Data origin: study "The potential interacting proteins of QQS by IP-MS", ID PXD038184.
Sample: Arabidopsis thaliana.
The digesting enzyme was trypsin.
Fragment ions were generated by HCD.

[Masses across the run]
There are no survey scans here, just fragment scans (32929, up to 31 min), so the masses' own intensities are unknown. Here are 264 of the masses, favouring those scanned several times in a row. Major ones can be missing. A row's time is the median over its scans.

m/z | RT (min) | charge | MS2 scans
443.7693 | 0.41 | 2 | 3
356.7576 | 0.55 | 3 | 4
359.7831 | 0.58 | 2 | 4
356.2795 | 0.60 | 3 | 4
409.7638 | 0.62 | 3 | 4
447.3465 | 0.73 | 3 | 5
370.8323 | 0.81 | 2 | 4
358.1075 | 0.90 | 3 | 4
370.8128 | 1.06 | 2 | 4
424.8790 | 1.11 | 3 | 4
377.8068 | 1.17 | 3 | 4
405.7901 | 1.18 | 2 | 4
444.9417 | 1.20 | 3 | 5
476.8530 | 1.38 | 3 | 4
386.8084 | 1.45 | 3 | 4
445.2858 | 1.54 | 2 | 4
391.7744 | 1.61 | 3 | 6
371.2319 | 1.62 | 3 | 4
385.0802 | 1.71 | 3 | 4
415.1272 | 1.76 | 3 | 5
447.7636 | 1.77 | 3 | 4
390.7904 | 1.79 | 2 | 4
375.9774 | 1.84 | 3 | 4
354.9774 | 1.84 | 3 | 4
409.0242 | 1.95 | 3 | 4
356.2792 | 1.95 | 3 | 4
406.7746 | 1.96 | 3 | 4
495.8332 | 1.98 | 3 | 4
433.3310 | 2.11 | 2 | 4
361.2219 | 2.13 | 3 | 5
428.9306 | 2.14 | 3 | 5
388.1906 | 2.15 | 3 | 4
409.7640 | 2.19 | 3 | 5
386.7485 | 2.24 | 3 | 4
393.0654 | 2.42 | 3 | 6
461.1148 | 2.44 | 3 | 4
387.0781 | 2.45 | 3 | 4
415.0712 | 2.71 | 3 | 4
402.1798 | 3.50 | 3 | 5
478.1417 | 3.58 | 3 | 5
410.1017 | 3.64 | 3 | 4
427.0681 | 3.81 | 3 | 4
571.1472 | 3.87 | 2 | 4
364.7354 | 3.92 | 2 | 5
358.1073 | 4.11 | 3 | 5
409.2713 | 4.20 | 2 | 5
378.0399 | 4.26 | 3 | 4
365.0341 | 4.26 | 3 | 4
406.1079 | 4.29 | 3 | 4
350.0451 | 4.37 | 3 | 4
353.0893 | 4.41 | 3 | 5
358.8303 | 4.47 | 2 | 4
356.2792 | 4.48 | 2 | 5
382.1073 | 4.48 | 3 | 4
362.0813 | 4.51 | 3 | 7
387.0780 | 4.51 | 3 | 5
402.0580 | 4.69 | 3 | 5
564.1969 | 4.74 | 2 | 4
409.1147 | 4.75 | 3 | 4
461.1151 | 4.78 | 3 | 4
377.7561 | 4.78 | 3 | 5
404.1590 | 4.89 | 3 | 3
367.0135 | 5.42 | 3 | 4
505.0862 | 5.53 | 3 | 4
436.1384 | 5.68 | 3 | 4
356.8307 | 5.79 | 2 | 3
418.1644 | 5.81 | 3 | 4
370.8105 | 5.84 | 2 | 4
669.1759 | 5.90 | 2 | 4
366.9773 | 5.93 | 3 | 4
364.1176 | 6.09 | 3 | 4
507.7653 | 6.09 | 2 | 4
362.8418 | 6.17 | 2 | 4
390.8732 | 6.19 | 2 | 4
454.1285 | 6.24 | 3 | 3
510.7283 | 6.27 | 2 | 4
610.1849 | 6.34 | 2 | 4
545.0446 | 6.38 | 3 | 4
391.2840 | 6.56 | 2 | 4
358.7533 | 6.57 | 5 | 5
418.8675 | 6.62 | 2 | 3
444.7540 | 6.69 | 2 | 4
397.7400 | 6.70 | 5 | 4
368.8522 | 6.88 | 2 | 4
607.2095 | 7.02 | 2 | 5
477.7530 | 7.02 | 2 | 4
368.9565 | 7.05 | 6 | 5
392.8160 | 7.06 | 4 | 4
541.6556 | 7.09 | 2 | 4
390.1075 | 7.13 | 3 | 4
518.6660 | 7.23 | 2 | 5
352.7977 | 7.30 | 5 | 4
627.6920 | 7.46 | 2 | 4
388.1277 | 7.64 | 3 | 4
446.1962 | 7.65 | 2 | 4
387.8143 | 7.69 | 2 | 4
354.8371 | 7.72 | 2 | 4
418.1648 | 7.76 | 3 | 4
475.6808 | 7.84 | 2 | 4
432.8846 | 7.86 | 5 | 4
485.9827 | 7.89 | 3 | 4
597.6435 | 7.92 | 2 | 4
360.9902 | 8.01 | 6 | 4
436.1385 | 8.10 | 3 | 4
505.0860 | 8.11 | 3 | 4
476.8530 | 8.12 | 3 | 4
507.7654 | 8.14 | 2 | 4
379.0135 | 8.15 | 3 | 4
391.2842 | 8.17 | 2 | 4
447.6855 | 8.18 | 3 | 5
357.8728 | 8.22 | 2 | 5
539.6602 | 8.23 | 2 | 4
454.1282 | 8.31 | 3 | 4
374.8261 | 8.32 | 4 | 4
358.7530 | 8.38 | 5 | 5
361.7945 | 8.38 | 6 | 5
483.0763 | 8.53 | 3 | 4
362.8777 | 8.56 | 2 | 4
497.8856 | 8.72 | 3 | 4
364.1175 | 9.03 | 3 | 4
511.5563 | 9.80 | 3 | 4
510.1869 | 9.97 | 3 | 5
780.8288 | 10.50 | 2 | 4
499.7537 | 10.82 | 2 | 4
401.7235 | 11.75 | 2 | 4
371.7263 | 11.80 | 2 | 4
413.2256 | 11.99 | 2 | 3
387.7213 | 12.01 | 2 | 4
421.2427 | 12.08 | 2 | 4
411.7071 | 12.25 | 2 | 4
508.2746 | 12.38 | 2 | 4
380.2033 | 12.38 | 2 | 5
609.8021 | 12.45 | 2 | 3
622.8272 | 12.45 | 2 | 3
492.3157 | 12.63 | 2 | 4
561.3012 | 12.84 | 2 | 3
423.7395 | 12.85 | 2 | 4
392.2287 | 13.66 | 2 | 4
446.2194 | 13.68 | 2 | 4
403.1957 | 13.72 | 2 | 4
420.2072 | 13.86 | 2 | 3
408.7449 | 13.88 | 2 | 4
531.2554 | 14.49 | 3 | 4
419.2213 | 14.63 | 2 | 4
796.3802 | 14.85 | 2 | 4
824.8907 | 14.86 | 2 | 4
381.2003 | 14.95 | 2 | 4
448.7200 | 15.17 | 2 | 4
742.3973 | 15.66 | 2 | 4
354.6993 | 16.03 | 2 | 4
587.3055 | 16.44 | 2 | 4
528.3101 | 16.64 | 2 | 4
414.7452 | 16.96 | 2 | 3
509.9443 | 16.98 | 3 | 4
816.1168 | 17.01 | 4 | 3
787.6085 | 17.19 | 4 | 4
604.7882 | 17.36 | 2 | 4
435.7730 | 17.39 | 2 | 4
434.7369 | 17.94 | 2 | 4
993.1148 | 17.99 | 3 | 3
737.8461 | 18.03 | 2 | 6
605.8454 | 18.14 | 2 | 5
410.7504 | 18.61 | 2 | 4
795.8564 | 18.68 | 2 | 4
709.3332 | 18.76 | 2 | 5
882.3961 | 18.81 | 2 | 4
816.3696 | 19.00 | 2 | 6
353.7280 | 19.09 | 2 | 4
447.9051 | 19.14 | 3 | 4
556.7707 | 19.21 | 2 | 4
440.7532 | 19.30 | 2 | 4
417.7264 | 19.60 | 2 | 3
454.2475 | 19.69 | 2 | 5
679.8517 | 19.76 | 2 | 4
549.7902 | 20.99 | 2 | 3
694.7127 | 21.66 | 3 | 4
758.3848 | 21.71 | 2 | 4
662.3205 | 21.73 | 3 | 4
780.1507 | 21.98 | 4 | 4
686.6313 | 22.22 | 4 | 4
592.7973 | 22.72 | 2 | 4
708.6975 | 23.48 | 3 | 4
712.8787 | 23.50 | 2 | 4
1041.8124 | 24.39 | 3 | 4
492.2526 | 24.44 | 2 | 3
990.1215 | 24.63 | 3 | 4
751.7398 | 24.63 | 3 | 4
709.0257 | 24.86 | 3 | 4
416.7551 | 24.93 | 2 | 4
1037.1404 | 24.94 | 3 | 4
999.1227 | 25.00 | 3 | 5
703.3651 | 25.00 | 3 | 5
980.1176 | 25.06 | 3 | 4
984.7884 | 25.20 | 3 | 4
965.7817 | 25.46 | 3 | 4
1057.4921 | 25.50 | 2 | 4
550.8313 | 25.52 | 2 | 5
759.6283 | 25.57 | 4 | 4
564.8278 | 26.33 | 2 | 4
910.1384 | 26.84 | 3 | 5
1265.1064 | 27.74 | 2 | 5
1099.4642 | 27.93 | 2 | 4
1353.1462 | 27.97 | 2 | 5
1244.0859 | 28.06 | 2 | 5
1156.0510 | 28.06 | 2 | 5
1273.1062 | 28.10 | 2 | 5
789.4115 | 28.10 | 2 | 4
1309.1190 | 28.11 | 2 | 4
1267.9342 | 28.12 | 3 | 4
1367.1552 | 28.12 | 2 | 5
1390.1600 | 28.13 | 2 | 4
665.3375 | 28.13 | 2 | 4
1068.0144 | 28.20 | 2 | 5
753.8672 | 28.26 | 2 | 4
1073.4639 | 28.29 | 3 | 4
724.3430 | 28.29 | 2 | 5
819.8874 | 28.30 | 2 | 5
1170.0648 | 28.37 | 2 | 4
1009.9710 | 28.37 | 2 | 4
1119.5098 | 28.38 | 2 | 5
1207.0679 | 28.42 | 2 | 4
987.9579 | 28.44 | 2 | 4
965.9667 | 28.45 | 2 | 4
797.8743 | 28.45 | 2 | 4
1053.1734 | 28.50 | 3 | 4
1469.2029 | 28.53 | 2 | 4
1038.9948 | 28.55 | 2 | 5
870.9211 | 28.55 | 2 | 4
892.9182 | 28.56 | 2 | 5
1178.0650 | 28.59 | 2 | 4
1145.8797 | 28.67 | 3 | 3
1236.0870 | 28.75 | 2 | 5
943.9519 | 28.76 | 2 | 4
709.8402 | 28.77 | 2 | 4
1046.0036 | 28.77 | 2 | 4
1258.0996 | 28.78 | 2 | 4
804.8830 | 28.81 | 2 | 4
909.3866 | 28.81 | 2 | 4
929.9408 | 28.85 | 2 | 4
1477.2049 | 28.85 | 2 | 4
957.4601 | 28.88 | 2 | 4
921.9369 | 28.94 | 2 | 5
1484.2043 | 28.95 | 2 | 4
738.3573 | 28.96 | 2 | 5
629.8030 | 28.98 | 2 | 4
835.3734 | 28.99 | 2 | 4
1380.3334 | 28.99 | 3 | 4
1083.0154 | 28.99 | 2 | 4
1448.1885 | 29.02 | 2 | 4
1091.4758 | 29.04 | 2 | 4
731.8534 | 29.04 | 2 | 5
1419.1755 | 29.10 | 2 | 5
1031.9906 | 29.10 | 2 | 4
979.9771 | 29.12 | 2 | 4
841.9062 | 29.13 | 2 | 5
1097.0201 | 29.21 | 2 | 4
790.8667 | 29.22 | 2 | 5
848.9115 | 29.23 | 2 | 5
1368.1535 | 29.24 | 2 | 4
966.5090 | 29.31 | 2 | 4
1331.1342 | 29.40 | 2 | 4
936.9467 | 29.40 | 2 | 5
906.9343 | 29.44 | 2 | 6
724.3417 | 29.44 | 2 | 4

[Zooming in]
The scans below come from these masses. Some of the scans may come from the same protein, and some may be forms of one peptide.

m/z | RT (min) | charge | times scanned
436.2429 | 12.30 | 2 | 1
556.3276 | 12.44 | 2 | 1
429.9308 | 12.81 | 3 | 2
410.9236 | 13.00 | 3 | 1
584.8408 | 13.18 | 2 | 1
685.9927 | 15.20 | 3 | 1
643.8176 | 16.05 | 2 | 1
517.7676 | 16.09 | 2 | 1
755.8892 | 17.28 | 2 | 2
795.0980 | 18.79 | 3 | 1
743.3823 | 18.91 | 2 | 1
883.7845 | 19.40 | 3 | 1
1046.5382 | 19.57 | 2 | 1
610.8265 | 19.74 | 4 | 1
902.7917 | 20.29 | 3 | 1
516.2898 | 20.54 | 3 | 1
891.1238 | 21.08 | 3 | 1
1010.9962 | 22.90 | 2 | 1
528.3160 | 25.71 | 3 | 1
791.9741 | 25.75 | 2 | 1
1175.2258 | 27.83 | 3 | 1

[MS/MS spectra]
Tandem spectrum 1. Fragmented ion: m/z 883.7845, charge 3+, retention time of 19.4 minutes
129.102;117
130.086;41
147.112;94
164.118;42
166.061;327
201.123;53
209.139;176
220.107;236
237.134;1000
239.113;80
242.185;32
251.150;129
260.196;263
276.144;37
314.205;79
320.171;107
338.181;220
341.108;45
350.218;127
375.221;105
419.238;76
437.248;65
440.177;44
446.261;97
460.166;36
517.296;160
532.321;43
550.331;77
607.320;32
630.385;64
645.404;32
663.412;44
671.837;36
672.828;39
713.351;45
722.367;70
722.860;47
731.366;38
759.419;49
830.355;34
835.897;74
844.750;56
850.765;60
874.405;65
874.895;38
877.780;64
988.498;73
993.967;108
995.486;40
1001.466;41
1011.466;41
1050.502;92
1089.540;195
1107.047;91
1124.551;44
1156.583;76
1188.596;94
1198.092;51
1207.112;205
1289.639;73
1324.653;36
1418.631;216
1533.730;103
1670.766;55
Fragment annotation: y1 +K at 147.112, y2 +L at 260.196, y3 +D at 375.221, y4 +A at 446.261, y5 +A at 517.296, y6 +I at 630.385, y7 +E at 759.419, y9 +ND at 988.498, y10 +T at 1089.540, y11 +V at 1188.596, y12 +T at 1289.639, y14 +DE at 1533.730, y15 +H at 1670.766, y15++ at 835.897, y18++ +STQ at 993.967, y19++ +I at 1050.502, y20++ +L at 1107.047, y21++ +V at 1156.583, y22++ +T at 1207.112, b2 +VH at 237.134, b3 +T at 338.181, b4 +V at 437.248, b5 +L at 550.331, b6 +I at 663.412, b13++ at 731.366, y1-H2O at 129.102, y1-NH3 at 130.086, y2-H2O at 242.185, y22-H2O++ at 1198.092, b3-H2O at 320.171, b4-H2O at 419.238, b5-H2O at 532.321, b6-H2O at 645.404, b11-H2O++ at 607.320, b12-H2O++ at 671.837, b13-H2O++ at 722.367, b13-NH3++ at 722.860, b18-H2O++ at 1001.466, a2 at 209.139, precursor-H2O+++ at 877.780, internal TV at 201.123, internal HT at 239.113, internal TVL at 314.205, internal TNDE at 460.166
Peptide candidates: {"VHTVLISTQHDETVTNDEIAADLK": "99%"}
Source protein: S-adenosylmethionine synthase 3 (METK3, Q9SJL8) (or a close relative)

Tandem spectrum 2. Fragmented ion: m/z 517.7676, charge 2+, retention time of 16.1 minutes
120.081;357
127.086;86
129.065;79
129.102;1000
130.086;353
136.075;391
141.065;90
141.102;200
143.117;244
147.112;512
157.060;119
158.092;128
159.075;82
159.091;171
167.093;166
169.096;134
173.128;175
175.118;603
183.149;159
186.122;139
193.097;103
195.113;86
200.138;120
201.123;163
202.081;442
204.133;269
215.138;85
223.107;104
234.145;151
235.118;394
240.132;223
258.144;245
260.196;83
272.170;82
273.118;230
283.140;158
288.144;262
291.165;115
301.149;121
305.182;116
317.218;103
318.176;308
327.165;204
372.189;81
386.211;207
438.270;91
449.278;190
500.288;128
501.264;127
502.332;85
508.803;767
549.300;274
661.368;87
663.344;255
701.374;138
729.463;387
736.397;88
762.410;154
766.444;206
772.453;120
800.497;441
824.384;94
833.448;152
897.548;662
Fragment annotation: y1 +K at 147.112, y3 +SA at 305.182, y5 +PF at 549.300, y6 +N at 663.344, y7 +V at 762.410, y8 +A at 833.448, b2 +SN at 202.081, b3 +A at 273.118, b4 +V at 372.189, y1-H2O at 129.102, y1-NH3 at 130.086, y2-H2O at 200.138, y2-NH3 at 201.123, immonium F at 120.081
Peptide candidates: {"SNAVNPFSAK": "99%"}
Source protein: Threonine synthase 1, chloroplastic (TS1, Q9S7B5)

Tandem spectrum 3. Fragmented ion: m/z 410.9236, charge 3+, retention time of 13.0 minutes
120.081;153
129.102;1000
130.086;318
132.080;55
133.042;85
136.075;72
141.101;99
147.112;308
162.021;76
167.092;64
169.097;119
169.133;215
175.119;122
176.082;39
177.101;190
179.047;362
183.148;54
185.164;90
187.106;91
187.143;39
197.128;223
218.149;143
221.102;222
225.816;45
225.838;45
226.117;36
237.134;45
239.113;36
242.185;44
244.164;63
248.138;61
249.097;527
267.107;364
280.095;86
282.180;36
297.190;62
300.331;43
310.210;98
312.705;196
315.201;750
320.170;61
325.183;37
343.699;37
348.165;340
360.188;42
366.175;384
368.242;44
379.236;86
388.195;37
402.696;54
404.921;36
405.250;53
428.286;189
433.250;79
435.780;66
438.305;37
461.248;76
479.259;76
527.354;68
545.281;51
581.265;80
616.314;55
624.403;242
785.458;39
Fragment annotation: y1 +K at 147.112, y2 +A at 218.149, y3 +P at 315.201, y4 +I at 428.286, y5 +V at 527.354, y6 +P at 624.403, y6++ at 312.705, b2 +EH at 267.107, b3 +V at 366.175, b4 +I at 479.259, y1-H2O at 129.102, y1-NH3 at 130.086, y3-H2O at 297.190, y7-NH3++ at 368.242, b2-H2O at 249.097, b3-H2O at 348.165, b4-H2O at 461.248, b6-H2O++ at 343.699, b7-H2O at 785.458, a2 at 239.113, precursor-H2O+++ at 404.921, precursor-NH3+++ at 405.250, internal PA-CO at 141.101, internal PA at 169.097, internal PV-CO at 169.133, internal PV at 197.128, internal HV at 237.134, internal IK at 242.185, internal IPA at 282.180, internal PVI at 310.210, internal VIKP at 438.305
Peptide candidates: {"EHVIKPVIPAK": "99%"}
Source protein: S-adenosylmethionine synthase 3 (METK3, Q9SJL8)

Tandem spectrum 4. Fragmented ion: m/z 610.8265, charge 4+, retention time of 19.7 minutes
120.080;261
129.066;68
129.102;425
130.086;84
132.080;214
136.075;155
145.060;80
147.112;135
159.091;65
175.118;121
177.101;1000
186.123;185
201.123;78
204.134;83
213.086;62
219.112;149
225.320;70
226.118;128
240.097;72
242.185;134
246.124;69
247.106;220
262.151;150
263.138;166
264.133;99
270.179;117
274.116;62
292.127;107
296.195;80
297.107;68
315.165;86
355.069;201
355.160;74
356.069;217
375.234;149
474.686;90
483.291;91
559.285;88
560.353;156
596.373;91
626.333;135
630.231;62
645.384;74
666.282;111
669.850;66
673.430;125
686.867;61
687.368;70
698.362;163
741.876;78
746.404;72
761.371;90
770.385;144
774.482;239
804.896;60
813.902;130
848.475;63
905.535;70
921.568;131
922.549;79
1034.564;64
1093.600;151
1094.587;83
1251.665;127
Fragment annotation: y1 +K at 147.112, y8 at 848.475, y13++ at 686.867, b2 +(+57.02)-VL at 270.179, b4 +VN at 483.291, b5 +I at 596.373, y1-NH3 at 130.086, a1 at 129.102, a2 at 242.185, y13++ iso1 at 687.368
Peptide candidates: {"(+57.02)-VLVNIEQQSPDIAQGVHGHLTK": "40%", "something else": "60%"}
Source protein: S-adenosylmethionine synthase 3 (METK3, Q9SJL8) (or a close relative), if the peptide is right

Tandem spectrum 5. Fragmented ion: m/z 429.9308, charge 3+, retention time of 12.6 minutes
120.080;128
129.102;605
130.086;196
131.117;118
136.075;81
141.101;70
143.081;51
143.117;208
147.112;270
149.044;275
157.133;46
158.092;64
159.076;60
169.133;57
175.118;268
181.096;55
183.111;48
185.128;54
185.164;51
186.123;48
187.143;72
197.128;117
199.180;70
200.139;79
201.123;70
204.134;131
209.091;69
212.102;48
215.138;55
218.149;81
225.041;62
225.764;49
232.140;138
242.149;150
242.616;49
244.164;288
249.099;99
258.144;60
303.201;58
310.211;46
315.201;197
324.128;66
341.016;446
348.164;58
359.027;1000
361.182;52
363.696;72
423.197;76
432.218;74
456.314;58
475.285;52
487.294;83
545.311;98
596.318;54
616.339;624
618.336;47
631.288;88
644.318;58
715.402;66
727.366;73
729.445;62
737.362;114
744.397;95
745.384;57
Fragment annotation: y1 +K at 147.112, y2 +A at 218.149, y3 +P at 315.201, b2 +(+57.02)-EH at 324.128, b3 +V at 423.197, b3++ at 212.102, b8++ at 487.294, y1-H2O at 129.102, y1-NH3 at 130.086, y2-H2O at 200.139, y2-NH3 at 201.123, b6-NH3 at 744.397, a1 at 159.076
Peptide candidates: {"(+57.02)-EHVIKPVIPAK": "20%", "EH(+57.02)VIKPVIPAK": "15%", "E(+57.02)HVIKPVIPAK": "5%", "something else": "60%"}
Source protein: S-adenosylmethionine synthase 3 (METK3, Q9SJL8), if the peptide is right

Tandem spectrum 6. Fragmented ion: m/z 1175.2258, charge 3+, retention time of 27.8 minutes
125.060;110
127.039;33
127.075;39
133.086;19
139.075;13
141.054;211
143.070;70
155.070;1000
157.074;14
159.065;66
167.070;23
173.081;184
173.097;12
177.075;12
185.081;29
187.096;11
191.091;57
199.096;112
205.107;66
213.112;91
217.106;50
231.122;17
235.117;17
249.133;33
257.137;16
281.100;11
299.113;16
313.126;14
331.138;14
Fragment annotation: no ion series assigned
Peptide candidates: no peptide assigned

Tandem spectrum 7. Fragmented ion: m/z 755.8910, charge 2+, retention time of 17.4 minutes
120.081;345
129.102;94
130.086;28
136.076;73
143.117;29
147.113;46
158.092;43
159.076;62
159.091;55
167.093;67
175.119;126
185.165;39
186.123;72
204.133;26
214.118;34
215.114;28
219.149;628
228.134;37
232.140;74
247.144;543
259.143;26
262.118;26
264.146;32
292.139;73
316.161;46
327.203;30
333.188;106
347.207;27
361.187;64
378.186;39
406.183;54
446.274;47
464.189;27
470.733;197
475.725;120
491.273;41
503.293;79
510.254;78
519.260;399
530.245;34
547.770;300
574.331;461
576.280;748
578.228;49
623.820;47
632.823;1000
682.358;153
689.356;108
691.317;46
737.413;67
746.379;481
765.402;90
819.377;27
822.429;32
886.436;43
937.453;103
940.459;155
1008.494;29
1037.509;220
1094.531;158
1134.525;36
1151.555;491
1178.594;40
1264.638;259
Fragment annotation: y1 +R at 175.119, y2 +G at 232.140, y3 +T at 333.188, y4 +L at 446.274, y5 +G at 503.293, y6 +A at 574.331, y7 +D at 689.356, y8 +G at 746.379, y9 +H(+57.02) at 940.459, y9++ at 470.733, y10 +P at 1037.509, y10++ at 519.260, y11 +G at 1094.531, y11++ at 547.770, y12 +G at 1151.555, y12++ at 576.280, y13 +I at 1264.638, y13++ at 632.823, y14++ +V at 682.358, b2 +FV at 247.144, b7 at 765.402, b8 +G at 822.429, b9 +D at 937.453, b10 +A at 1008.494, b12 +GL at 1178.594, y1-NH3 at 158.092, y2-NH3 at 215.114, y3-NH3 at 316.161, y10-H2O++ at 510.254, y12-NH3 at 1134.525, y13-H2O++ at 623.820, a2 at 219.149, a7 at 737.413, internal TG at 159.076, internal IGG at 228.134, internal PH(+57.02)-CO at 264.146, internal PH(+57.02) at 292.139, internal VIGG at 327.203, internal GGPH(+57.02) at 406.183, internal PH(+57.02)GD at 464.189, immonium F at 120.081
Peptide candidates: {"FVIGGPH(+57.02)GDAGLTGR": "90%"}
Source protein: S-adenosylmethionine synthase 3 (METK3, Q9SJL8) (or a close relative)

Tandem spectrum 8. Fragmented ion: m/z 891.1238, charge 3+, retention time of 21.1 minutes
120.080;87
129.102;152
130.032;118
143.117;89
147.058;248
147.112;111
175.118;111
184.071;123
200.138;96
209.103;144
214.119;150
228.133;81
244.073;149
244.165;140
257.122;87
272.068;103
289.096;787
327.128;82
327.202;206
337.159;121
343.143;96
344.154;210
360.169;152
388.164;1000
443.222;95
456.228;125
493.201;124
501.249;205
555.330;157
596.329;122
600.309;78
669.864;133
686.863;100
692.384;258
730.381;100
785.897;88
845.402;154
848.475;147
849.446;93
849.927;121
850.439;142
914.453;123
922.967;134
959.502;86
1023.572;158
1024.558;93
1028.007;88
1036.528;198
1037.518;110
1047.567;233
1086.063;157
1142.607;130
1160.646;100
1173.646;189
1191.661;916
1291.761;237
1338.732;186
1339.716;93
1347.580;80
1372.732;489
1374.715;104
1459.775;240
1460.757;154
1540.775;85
Fragment annotation: y1 +K at 147.112, y5 at 555.330, y6 +H at 692.384, y8 +GV at 848.475, y10 +AQ at 1047.567, y11 +I at 1160.646, y13 +PD at 1372.732, y13++ at 686.863, y14 +S at 1459.775, y14++ at 730.381, y17++ +EQQ at 922.967, y19++ +NI at 1036.528, y20++ +V at 1086.063, y21++ +L at 1142.607, b2 +C(+71.04)N at 289.096, b3 +V at 388.164, b4 +L at 501.249, b5 +V at 600.309, y1-H2O at 129.102, y9-NH3 at 959.502, y15-NH3++ at 785.897, y16-H2O++ at 849.446, y16-NH3++ at 849.927, y17-NH3++ at 914.453, y19-NH3++ at 1028.007, b2-NH3 at 272.068, a1 at 147.058, a3 at 360.169, internal NI-CO at 200.138, internal NV at 214.119, internal NI at 228.133, internal QQ at 257.122, internal NVL at 327.202, internal QQS at 344.154
Peptide candidates: {"C(+71.04)NVLVNIEQQSPDIAQGVHGHLTK": "75%", "something else": "25%"}
Source protein: S-adenosylmethionine synthase 3 (METK3, Q9SJL8), if the peptide is right

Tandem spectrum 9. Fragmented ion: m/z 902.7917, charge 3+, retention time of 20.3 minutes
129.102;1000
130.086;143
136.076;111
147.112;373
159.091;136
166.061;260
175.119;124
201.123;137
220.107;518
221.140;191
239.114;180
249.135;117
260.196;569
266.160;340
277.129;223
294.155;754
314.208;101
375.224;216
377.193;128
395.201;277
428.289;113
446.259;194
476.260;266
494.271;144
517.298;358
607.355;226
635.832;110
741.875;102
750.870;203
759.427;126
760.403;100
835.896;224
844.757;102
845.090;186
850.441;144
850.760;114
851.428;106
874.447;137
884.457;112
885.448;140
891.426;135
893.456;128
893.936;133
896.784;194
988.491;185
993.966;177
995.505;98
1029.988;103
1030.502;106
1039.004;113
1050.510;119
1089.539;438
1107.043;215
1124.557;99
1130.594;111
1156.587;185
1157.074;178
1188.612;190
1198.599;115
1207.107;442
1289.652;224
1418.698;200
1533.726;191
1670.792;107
Compared with scan 1, this peptide measures about 57.02 Da heavier. The peaks in common include scan 1's y14, y15, y15++, y18++, y19++, y20++, y21++ and y22++. Shifted by that mass: that scan's b2 to 294.155, b3 to 395.201, b4 to 494.271, b5 to 607.355.
Fragment annotation: y1 +K at 147.112, y2 +L at 260.196, y3 +D at 375.224, y4 +A at 446.259, y5 +A at 517.298, y7 +EI at 759.427, y8 +D at 874.447, y9 +N at 988.491, y10 +T at 1089.539, y11 +V at 1188.612, y12 +T at 1289.652, y13 +E at 1418.698, y14 +D at 1533.726, y15 +H at 1670.792, y15++ at 835.896, y18++ +STQ at 993.966, y19++ +I at 1050.510, y20++ +L at 1107.043, y21++ +V at 1156.587, y22++ +T at 1207.107, b2 +VH(+57.02) at 294.155, b3 +T at 395.201, b4 +V at 494.271, b5 +L at 607.355, b18++ at 1039.004, y1-H2O at 129.102, y1-NH3 at 130.086, y16-NH3++ at 891.426, y22-NH3++ at 1198.599, b3-H2O at 377.193, b4-H2O at 476.260, b11-H2O++ at 635.832, b13-H2O++ at 750.870, b15-NH3++ at 851.428, b18-H2O++ at 1029.988, a2 at 266.160, precursor-H2O+++ at 896.784, internal TV at 201.123, internal TVL at 314.208
Peptide candidates: {"VH(+57.02)TVLISTQHDETVTNDEIAADLK": "70%", "something else": "30%"}
Source protein: S-adenosylmethionine synthase 3 (METK3, Q9SJL8) (or a close relative), if the peptide is right

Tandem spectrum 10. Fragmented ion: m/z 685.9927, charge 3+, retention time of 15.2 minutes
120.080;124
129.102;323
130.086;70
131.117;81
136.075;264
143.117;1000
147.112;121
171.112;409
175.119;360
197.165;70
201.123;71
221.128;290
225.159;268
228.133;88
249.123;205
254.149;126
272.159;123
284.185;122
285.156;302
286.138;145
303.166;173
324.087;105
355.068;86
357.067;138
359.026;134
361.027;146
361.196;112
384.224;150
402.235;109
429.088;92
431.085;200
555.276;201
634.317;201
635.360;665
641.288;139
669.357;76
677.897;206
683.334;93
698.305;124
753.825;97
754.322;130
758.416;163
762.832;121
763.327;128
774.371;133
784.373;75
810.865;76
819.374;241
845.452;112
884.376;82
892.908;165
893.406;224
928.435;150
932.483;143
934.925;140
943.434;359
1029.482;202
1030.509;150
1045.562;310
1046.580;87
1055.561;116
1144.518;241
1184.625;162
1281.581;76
Fragment annotation: y1 +R at 175.119, y2 +W at 361.196, y4 +GH at 555.276, y5 +Q at 683.334, y6 +T at 784.373, y8 +GS at 928.435, y9 +T at 1029.482, y10 +D at 1144.518, y11 +H at 1281.581, y11++ at 641.288, y12++ +N at 698.305, y13++ +E at 762.832, y14++ +I at 819.374, y15++ +F at 892.908, y16++ +T at 943.434, b2 +AV at 171.112, b3 +T at 272.159, y13-H2O++ at 753.825, y13-NH3++ at 754.322, y14-NH3++ at 810.865, y16-NH3++ at 934.925, b3-H2O at 254.149, a2 at 143.117, internal VT at 201.123, internal TF-CO at 221.128, internal TF at 249.123, immonium F at 120.080, y13++ iso1 at 763.327, y15++ iso1 at 893.406
Peptide candidates: {"AVTFIENHDTGSTQGHWR": "99%"}
Source protein: Alpha-amylase 3, chloroplastic (AMY3, Q94A41)

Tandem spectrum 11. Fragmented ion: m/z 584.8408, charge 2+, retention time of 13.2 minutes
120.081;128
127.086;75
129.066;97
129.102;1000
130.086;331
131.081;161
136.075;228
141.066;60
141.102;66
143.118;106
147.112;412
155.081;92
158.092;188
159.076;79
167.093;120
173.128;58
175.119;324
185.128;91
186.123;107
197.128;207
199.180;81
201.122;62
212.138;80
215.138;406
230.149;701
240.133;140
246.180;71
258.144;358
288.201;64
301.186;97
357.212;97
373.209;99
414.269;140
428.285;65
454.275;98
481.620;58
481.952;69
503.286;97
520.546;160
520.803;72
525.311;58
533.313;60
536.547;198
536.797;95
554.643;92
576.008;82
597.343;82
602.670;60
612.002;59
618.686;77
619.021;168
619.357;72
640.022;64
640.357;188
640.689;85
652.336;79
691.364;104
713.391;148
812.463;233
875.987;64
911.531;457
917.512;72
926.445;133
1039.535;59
Fragment annotation: y1 +K at 147.112, y4 +HGL at 454.275, y5 +A at 525.311, y7 +ST at 713.391, y8 +V at 812.463, y9 +V at 911.531, b1 +(+57.02)-T at 159.076, b2 +V at 258.144, b3 +V at 357.212, y1-H2O at 129.102, y1-NH3 at 130.086, b2-H2O at 240.133, a1 at 131.081, a2 at 230.149
Peptide candidates: {"(+57.02)-TVVVSTAHGLK": "80%", "something else": "20%"}
Source protein: Threonine synthase 1, chloroplastic (TS1, Q9S7B5) (or a close relative), if the peptide is right

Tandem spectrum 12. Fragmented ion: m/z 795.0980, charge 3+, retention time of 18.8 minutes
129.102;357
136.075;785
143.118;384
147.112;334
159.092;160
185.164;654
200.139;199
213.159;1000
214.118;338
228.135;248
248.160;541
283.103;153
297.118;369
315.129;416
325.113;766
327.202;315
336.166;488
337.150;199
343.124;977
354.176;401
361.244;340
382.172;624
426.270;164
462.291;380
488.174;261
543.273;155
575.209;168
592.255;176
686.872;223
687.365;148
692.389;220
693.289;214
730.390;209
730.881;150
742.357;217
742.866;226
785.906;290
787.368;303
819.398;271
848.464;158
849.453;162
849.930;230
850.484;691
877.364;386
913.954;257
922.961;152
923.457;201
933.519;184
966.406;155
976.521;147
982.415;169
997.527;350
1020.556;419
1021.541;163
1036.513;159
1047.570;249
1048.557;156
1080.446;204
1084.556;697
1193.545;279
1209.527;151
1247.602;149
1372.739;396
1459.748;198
Fragment annotation: y1 +K at 147.112, y2 +T at 248.160, y3 +L at 361.244, y6 +HGH at 692.389, y8 +GV at 848.464, y9 +Q at 976.521, y10 +A at 1047.570, y13 +PDI at 1372.739, y13++ at 686.872, y14 +S at 1459.748, y14++ at 730.390, y17++ +EQQ at 922.961, y19++ +NI at 1036.513, b2 +VL at 213.159, b4 +VN at 426.270, y1-H2O at 129.102, y15-NH3++ at 785.906, y16-H2O++ at 849.453, y16-NH3++ at 849.930, y17-H2O++ at 913.954, a2 at 185.164, internal LVN at 327.202, y17++ iso1 at 923.457
Peptide candidates: {"VLVNIEQQSPDIAQGVHGHLTK": "99%"}
Source protein: S-adenosylmethionine synthase 3 (METK3, Q9SJL8) (or a close relative)

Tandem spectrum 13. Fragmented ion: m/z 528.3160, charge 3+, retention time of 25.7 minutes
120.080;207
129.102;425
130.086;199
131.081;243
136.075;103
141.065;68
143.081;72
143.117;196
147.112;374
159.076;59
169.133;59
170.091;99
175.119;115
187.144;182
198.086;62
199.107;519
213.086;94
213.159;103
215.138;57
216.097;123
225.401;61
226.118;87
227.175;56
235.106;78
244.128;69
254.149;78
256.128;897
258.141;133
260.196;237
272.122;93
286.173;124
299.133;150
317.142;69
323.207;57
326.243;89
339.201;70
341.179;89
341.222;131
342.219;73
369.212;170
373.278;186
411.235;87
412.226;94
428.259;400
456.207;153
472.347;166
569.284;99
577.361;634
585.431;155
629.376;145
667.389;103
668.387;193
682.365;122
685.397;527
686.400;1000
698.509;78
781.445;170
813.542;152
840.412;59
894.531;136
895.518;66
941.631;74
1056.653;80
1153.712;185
Fragment annotation: y1 +K at 147.112, y2 +I at 260.196, y3 +L at 373.278, y3++ at 187.144, y4 +V at 472.347, y5 +L at 585.431, y6 +I at 698.509, y7 +D at 813.542, y8 +K at 941.631, y9 +D at 1056.653, y10 +P at 1153.712, y10++ at 577.361, b1 +(+57.02)-T at 159.076, b2 +G at 216.097, b3 +T at 317.142, y1-H2O at 129.102, y1-NH3 at 130.086, b2-H2O at 198.086, b3-H2O at 299.133, a1 at 131.081, internal ILV at 326.243, internal PDK at 341.179, internal GTIP at 369.212, internal PDKD at 456.207
Peptide candidates: {"(+57.02)-TGTIPDKDILVLIK": "85%", "something else": "15%"}
Source protein: S-adenosylmethionine synthase 3 (METK3, Q9SJL8)

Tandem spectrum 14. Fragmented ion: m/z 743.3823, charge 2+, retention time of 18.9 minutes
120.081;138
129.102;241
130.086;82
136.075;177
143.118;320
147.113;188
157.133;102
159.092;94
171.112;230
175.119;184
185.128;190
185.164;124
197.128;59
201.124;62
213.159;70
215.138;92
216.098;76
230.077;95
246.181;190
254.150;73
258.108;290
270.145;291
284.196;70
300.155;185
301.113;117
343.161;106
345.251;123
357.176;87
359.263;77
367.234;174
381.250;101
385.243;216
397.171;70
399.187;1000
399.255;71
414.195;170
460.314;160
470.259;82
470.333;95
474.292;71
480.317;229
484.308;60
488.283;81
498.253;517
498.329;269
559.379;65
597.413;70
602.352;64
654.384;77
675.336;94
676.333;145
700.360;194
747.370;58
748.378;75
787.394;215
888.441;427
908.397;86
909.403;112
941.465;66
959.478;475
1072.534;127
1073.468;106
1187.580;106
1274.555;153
Fragment annotation: y1 +R at 175.119, y4 +ELA at 488.283, y6 +PD at 700.360, y7 +S at 787.394, y8 +T at 888.441, y9 +A at 959.478, y11 +DL at 1187.580, b2 +LA at 185.128, b4 +ND at 414.195, y9-H2O at 941.465, b4-NH3 at 397.171, a2 at 157.133, internal DLA at 300.155, internal AND at 301.113, internal NDL at 343.161, internal ATSP at 357.176
Peptide candidates: {"LANDLATSPDELAR": "99%"}
Source protein: Beta-myrcene/(E)-beta-ocimene synthase 2, chloroplastic (TPS24, Q9LRZ6)

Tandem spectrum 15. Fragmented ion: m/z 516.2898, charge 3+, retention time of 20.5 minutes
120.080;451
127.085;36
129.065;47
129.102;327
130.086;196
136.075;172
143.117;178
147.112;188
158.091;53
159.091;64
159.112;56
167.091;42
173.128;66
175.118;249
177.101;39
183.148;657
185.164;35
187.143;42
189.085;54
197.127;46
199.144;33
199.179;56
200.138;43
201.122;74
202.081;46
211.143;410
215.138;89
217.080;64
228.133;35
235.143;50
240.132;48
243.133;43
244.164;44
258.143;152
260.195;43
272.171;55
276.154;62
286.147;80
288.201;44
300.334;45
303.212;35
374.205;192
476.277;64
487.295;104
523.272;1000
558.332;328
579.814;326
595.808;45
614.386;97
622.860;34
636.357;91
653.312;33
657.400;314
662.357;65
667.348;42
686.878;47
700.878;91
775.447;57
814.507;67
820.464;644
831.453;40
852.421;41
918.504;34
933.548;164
Fragment annotation: y1 +K at 147.112, y2 +E at 276.154, b4++ at 286.147, b8++ at 523.272, b9++ +I at 579.814, b10++ +I at 636.357, b11++ +E at 700.878, y1-H2O at 129.102, y1-NH3 at 130.086, y2-H2O at 258.143, y11-H2O++ at 686.878, b5-NH3 at 667.348, immonium F at 120.080
Peptide candidates: {"RREEIFVDIIEK": "99%"}
Source protein: AP-4 complex subunit mu (AP4M, Q9SB50)

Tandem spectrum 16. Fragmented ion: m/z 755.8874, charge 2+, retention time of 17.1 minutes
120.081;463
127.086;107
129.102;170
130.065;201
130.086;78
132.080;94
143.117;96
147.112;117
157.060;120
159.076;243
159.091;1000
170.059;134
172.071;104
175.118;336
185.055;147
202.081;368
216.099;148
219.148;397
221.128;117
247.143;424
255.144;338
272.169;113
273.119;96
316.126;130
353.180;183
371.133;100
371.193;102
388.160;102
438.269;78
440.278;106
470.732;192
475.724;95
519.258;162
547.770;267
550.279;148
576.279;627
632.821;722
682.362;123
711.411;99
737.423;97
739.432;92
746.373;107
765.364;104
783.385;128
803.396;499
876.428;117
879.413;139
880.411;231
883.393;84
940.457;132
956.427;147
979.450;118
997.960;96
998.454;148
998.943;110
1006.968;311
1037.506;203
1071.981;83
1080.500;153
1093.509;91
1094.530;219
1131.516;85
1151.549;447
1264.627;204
The same precursor as scan 7 and at about the same time. A modification may sit on another residue here, which would move the fragments between the two sites. Shared peaks include that scan's y10++, y11, y11++, y12, y12++, y13, y13++ and y14++.
Fragment annotation: y1 +R at 175.118, y7 at 746.373, y8 +G at 803.396, y9 +H at 940.457, y9++ at 470.732, y10 +P at 1037.506, y10++ at 519.258, y11 +G at 1094.530, y11++ at 547.770, y12 +G at 1151.549, y12++ at 576.279, y13 +I at 1264.627, y13++ at 632.821, y14++ +V at 682.362, b2 +FV at 247.143, a2 at 219.148, internal TG at 159.076, immonium F at 120.081
Peptide candidates: {"FVIGGPHGD(+57.02)AGLTGR": "65%", "something else": "35%"}
Source protein: S-adenosylmethionine synthase 3 (METK3, Q9SJL8) (or a close relative), if the peptide is right

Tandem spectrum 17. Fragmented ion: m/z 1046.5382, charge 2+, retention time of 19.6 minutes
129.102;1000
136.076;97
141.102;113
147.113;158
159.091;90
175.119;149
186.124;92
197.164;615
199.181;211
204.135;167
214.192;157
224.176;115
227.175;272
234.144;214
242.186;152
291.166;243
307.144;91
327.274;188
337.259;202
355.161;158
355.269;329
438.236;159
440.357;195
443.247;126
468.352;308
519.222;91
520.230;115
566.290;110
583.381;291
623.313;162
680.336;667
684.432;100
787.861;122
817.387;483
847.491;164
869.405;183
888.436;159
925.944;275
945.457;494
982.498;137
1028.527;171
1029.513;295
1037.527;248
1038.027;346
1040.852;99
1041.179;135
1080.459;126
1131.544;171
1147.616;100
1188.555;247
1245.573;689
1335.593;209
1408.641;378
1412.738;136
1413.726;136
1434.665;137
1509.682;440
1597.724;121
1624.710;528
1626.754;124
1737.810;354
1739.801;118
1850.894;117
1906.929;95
Fragment annotation: y1 +K at 147.113, y2 +G at 204.135, y3 +S at 291.166, y4 +F at 438.236, y6 +GA at 566.290, y7 +G at 623.313, y8 +G at 680.336, y9 +H at 817.387, y10 +A at 888.436, y11 +G at 945.457, y12 +W at 1131.544, y13 +G at 1188.555, y14 +G at 1245.573, y15 +Y at 1408.641, y16 +T at 1509.682, y17 +D at 1624.710, y18 +I at 1737.810, y18++ at 869.405, y19 +I at 1850.894, y19++ at 925.944, y20++ +I at 982.498, b2 +KI at 242.186, b3 +I at 355.269, b4 +I at 468.352, b5 +D at 583.381, b6 +T at 684.432, b7 +Y at 847.491, b10 +GGW at 1147.616, b13 +GAH at 1412.738, y1-H2O at 129.102, y2-H2O at 186.124, b2-H2O at 224.176, b3-H2O at 337.259, a2 at 214.192, a3 at 327.274, a4 at 440.357, precursor-H2O++ at 1037.527, precursor-NH3++ at 1038.027, internal II-CO at 199.181, internal II at 227.175, internal IIDT at 443.247, immonium Y at 136.076, immonium W at 159.091
Peptide candidates: {"KIIIDTYGGWGAHGGGAFSGK": "99%"}
Source protein: S-adenosylmethionine synthase 3 (METK3, Q9SJL8) (or a close relative)

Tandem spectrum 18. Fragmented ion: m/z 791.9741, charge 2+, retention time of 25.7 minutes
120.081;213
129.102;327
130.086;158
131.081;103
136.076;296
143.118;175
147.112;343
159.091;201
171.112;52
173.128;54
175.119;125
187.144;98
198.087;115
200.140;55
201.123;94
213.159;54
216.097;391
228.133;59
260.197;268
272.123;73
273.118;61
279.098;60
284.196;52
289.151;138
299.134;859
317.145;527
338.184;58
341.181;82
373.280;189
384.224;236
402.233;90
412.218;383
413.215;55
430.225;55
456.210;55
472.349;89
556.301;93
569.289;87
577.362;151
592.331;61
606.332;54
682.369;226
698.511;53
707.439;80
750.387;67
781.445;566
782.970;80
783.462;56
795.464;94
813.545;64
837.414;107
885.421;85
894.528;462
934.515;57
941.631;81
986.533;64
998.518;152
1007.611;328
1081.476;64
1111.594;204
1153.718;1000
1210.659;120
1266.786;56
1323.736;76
Same neutral mass as scan 13, in a different charge state and at about the same time. The peaks in common include scan 13's y2, y3, y4, y6, y7, y8, y10 and y10++.
Fragment annotation: y1 +K at 147.112, y2 +I at 260.197, y3 +L at 373.280, y4 +V at 472.349, y6 +IL at 698.511, y7 +D at 813.545, y8 +K at 941.631, y10 +PD at 1153.718, y10++ at 577.362, y11 +I at 1266.786, b2 +(+57.02)-TG at 216.097, b3 +T at 317.145, b4 +I at 430.225, b8 at 885.421, b9 +I at 998.518, b10 +L at 1111.594, b10++ at 556.301, b11 +V at 1210.659, b12 +L at 1323.736, y1-H2O at 129.102, y1-NH3 at 130.086, b2-H2O at 198.087, b3-H2O at 299.134, b4-H2O at 412.218, a1 at 131.081, a3 at 289.151, a4 at 402.233, precursor-H2O++ at 782.970, precursor-NH3++ at 783.462, internal LV at 213.159, internal PDK at 341.181, internal PDKD at 456.210, internal PDKDI at 569.289
Peptide candidates: {"(+57.02)-TGTIPDKDILVLIK": "65%", "something else": "35%"}
Source protein: S-adenosylmethionine synthase 3 (METK3, Q9SJL8), if the peptide is right

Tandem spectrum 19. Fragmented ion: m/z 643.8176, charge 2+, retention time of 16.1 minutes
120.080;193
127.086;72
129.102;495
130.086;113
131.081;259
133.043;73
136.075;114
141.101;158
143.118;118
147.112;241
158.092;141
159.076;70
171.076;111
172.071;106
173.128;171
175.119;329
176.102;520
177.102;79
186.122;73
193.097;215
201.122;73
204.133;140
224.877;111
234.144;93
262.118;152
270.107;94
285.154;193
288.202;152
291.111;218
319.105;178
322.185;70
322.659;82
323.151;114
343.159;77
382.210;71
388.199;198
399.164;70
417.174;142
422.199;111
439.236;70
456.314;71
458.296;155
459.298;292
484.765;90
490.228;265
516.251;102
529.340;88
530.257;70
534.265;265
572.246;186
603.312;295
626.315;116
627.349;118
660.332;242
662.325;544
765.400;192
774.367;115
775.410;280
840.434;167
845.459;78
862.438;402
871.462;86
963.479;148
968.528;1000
Fragment annotation: y1 +K at 147.112, y2 +G at 204.133, y8 at 968.528, y8++ at 484.765, b1 +(+57.02)-T at 159.076, b2 +C(+57.02) at 319.105, y1-H2O at 129.102, y1-NH3 at 130.086, y2-H2O at 186.122, a1 at 131.081, a2 at 291.111, internal PDG at 270.107, internal PWLRPD at 765.400, immonium C(cam) at 133.043
Peptide candidates: {"(+57.02)-TC(+57.02)PWLRPDGK": "85%", "something else": "15%"}
Source protein: S-adenosylmethionine synthase 3 (METK3, Q9SJL8) (or a close relative)

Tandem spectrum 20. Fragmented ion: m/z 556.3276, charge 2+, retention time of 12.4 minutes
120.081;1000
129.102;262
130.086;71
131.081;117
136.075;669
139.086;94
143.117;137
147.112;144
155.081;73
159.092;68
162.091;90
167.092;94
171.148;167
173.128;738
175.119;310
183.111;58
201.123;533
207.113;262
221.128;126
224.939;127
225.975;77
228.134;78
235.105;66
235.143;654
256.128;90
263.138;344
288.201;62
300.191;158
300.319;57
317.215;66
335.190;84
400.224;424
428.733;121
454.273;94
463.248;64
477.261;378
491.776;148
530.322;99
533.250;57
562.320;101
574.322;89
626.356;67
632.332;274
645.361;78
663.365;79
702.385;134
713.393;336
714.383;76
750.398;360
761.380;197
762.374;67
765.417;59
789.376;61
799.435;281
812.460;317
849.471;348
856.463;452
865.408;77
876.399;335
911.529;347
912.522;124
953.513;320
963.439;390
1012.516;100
Fragment annotation: y1 +K at 147.112, y3 +GL at 317.215, y4 +H at 454.273, y6 +TA at 626.356, y7 +S at 713.393, y8 +V at 812.460, y9 +V at 911.529, b2 +TV at 201.123, b3 +V at 300.191, y1-H2O at 129.102, y1-NH3 at 130.086, b2-H2O at 183.111, a2 at 173.128
Peptide candidates: {"TVVVSTAHGLK": "99%"}
Source protein: Threonine synthase 1, chloroplastic (TS1, Q9S7B5) (or a close relative)

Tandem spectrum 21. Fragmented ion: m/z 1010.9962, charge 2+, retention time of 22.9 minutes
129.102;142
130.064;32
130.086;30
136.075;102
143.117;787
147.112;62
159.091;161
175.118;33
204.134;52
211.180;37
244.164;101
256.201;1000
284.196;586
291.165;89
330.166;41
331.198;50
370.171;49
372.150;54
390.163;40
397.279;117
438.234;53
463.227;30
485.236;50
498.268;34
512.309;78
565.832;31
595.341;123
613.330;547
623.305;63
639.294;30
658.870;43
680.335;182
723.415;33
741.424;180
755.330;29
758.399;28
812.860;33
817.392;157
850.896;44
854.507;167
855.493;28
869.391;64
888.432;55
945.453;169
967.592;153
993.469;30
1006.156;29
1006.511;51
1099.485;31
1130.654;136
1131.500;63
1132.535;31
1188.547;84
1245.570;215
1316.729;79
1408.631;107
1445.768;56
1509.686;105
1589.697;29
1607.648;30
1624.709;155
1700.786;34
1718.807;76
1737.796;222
Compared with scan 17, the neutral mass is about 71.08 Da lighter. The peaks in common include that scan's y11, y13, y14, y15, y16, y17, y18 and y18++. Shifted by that mass: that scan's b4 to 397.279 (b3 here), b5 to 512.309 (b4 here).
Fragment annotation: y1 +K at 147.112, y2 +G at 204.134, y3 +S at 291.165, y4 +F at 438.234, y7 +GGA at 623.305, y8 +G at 680.335, y9 +H at 817.392, y10 +A at 888.432, y11 +G at 945.453, y13 +GW at 1188.547, y14 +G at 1245.570, y15 +Y at 1408.631, y16 +T at 1509.686, y17 +D at 1624.709, y17++ at 812.860, y18 +I at 1737.796, y18++ at 869.391, b2 +(+57.02)-II at 284.196, b3 +I at 397.279, b4 +D at 512.309, y1-H2O at 129.102, y1-NH3 at 130.086, b5-H2O at 595.341, b6-H2O at 758.399, a1 at 143.117, a2 at 256.201, internal IDT at 330.166, immonium Y at 136.075, immonium W at 159.091
Peptide candidates: {"(+57.02)-IIIDTYGGWGAHGGGAFSGK": "65%", "something else": "35%"}
Source protein: S-adenosylmethionine synthase 3 (METK3, Q9SJL8) (or a close relative), if the peptide is right

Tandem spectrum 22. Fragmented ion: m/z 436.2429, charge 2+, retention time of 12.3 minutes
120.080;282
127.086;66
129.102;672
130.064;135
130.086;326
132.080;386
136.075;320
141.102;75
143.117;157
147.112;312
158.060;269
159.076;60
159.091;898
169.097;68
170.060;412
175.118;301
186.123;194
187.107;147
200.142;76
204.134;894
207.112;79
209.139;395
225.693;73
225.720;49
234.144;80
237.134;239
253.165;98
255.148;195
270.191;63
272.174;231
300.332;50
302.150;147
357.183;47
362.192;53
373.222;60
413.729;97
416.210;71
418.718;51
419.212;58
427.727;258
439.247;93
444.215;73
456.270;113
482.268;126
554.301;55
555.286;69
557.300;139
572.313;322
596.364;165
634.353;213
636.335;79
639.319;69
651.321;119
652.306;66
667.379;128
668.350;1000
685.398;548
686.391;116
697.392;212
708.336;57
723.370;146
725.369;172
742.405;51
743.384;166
Fragment annotation: y1 +K at 147.112, y2 +G at 204.134, y4 +PD at 416.210, y5 +R at 572.313, y6 +L at 685.398, b3 +WLR at 456.270, b5 +PD at 668.350, b6 +G at 725.369, y1-H2O at 129.102, y1-NH3 at 130.086, y2-H2O at 186.123, y2-NH3 at 187.107, y5-H2O at 554.301, y5-NH3 at 555.286, b3-NH3 at 439.247, b5-NH3 at 651.321, a2 at 272.174, precursor-NH3++ at 427.727, internal LR at 270.191, internal LRPD at 482.268, immonium W at 159.091
Peptide candidates: {"WLRPDGK": "99%"}
Source protein: S-adenosylmethionine synthase 3 (METK3, Q9SJL8) (or a close relative)

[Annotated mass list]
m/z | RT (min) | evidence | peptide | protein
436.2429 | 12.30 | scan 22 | WLRPDGK | METK3 (or a close relative)
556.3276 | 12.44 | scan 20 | TVVVSTAHGLK | TS1 (or a close relative)
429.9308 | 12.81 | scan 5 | (+57.02)-EHVIKPVIPAK (only a guess) | METK3, if the peptide is right
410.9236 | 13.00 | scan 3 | EHVIKPVIPAK | METK3
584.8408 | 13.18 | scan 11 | (+57.02)-TVVVSTAHGLK (uncertain) | TS1 (or a close relative), if the peptide is right
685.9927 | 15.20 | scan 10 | AVTFIENHDTGSTQGHWR | AMY3
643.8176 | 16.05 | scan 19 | (+57.02)-TC(+57.02)PWLRPDGK | METK3 (or a close relative)
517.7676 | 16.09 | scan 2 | SNAVNPFSAK | TS1
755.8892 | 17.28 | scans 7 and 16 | FVIGGPH(+57.02)GDAGLTGR | METK3 (or a close relative)
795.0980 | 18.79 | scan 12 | VLVNIEQQSPDIAQGVHGHLTK | METK3 (or a close relative)
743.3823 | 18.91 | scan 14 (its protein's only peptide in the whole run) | LANDLATSPDELAR | TPS24 (rests on one peptide)
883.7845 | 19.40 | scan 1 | VHTVLISTQHDETVTNDEIAADLK | METK3 (or a close relative)
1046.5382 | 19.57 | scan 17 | KIIIDTYGGWGAHGGGAFSGK | METK3 (or a close relative)
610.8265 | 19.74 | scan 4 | (+57.02)-VLVNIEQQSPDIAQGVHGHLTK (only a guess) | METK3 (or a close relative), if the peptide is right
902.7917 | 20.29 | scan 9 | VH(+57.02)TVLISTQHDETVTNDEIAADLK (uncertain) | METK3 (or a close relative), if the peptide is right
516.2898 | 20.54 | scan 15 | RREEIFVDIIEK | AP4M
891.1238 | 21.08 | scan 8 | C(+71.04)NVLVNIEQQSPDIAQGVHGHLTK (uncertain) | METK3, if the peptide is right
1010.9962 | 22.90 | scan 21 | (+57.02)-IIIDTYGGWGAHGGGAFSGK (uncertain) | METK3 (or a close relative), if the peptide is right
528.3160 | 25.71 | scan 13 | (+57.02)-TGTIPDKDILVLIK | METK3
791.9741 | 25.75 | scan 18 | (+57.02)-TGTIPDKDILVLIK (uncertain) | METK3, if the peptide is right
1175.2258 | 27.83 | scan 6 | unknown | -

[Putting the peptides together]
- Scans 1, 3, 7, 12, 13, 17, 19 and 22: 8 peptides of S-adenosylmethionine synthase 3 (METK3, Q9SJL8). These scans cover residues 92-113, 160-169, 188-222, 238-273 and 325-338 of its 390 residues. 6 of the peptides could also come from a close relative. Scans 4, 5, 8, 9, 16, 18 and 21 may belong here too.
- Scans 2 and 20: 2 peptides of Threonine synthase 1, chloroplastic (TS1, Q9S7B5). These scans cover residues 73-82 and 467-477 of its 526 residues. 1 of the peptides could also come from a close relative. Scan 11 may belong here too.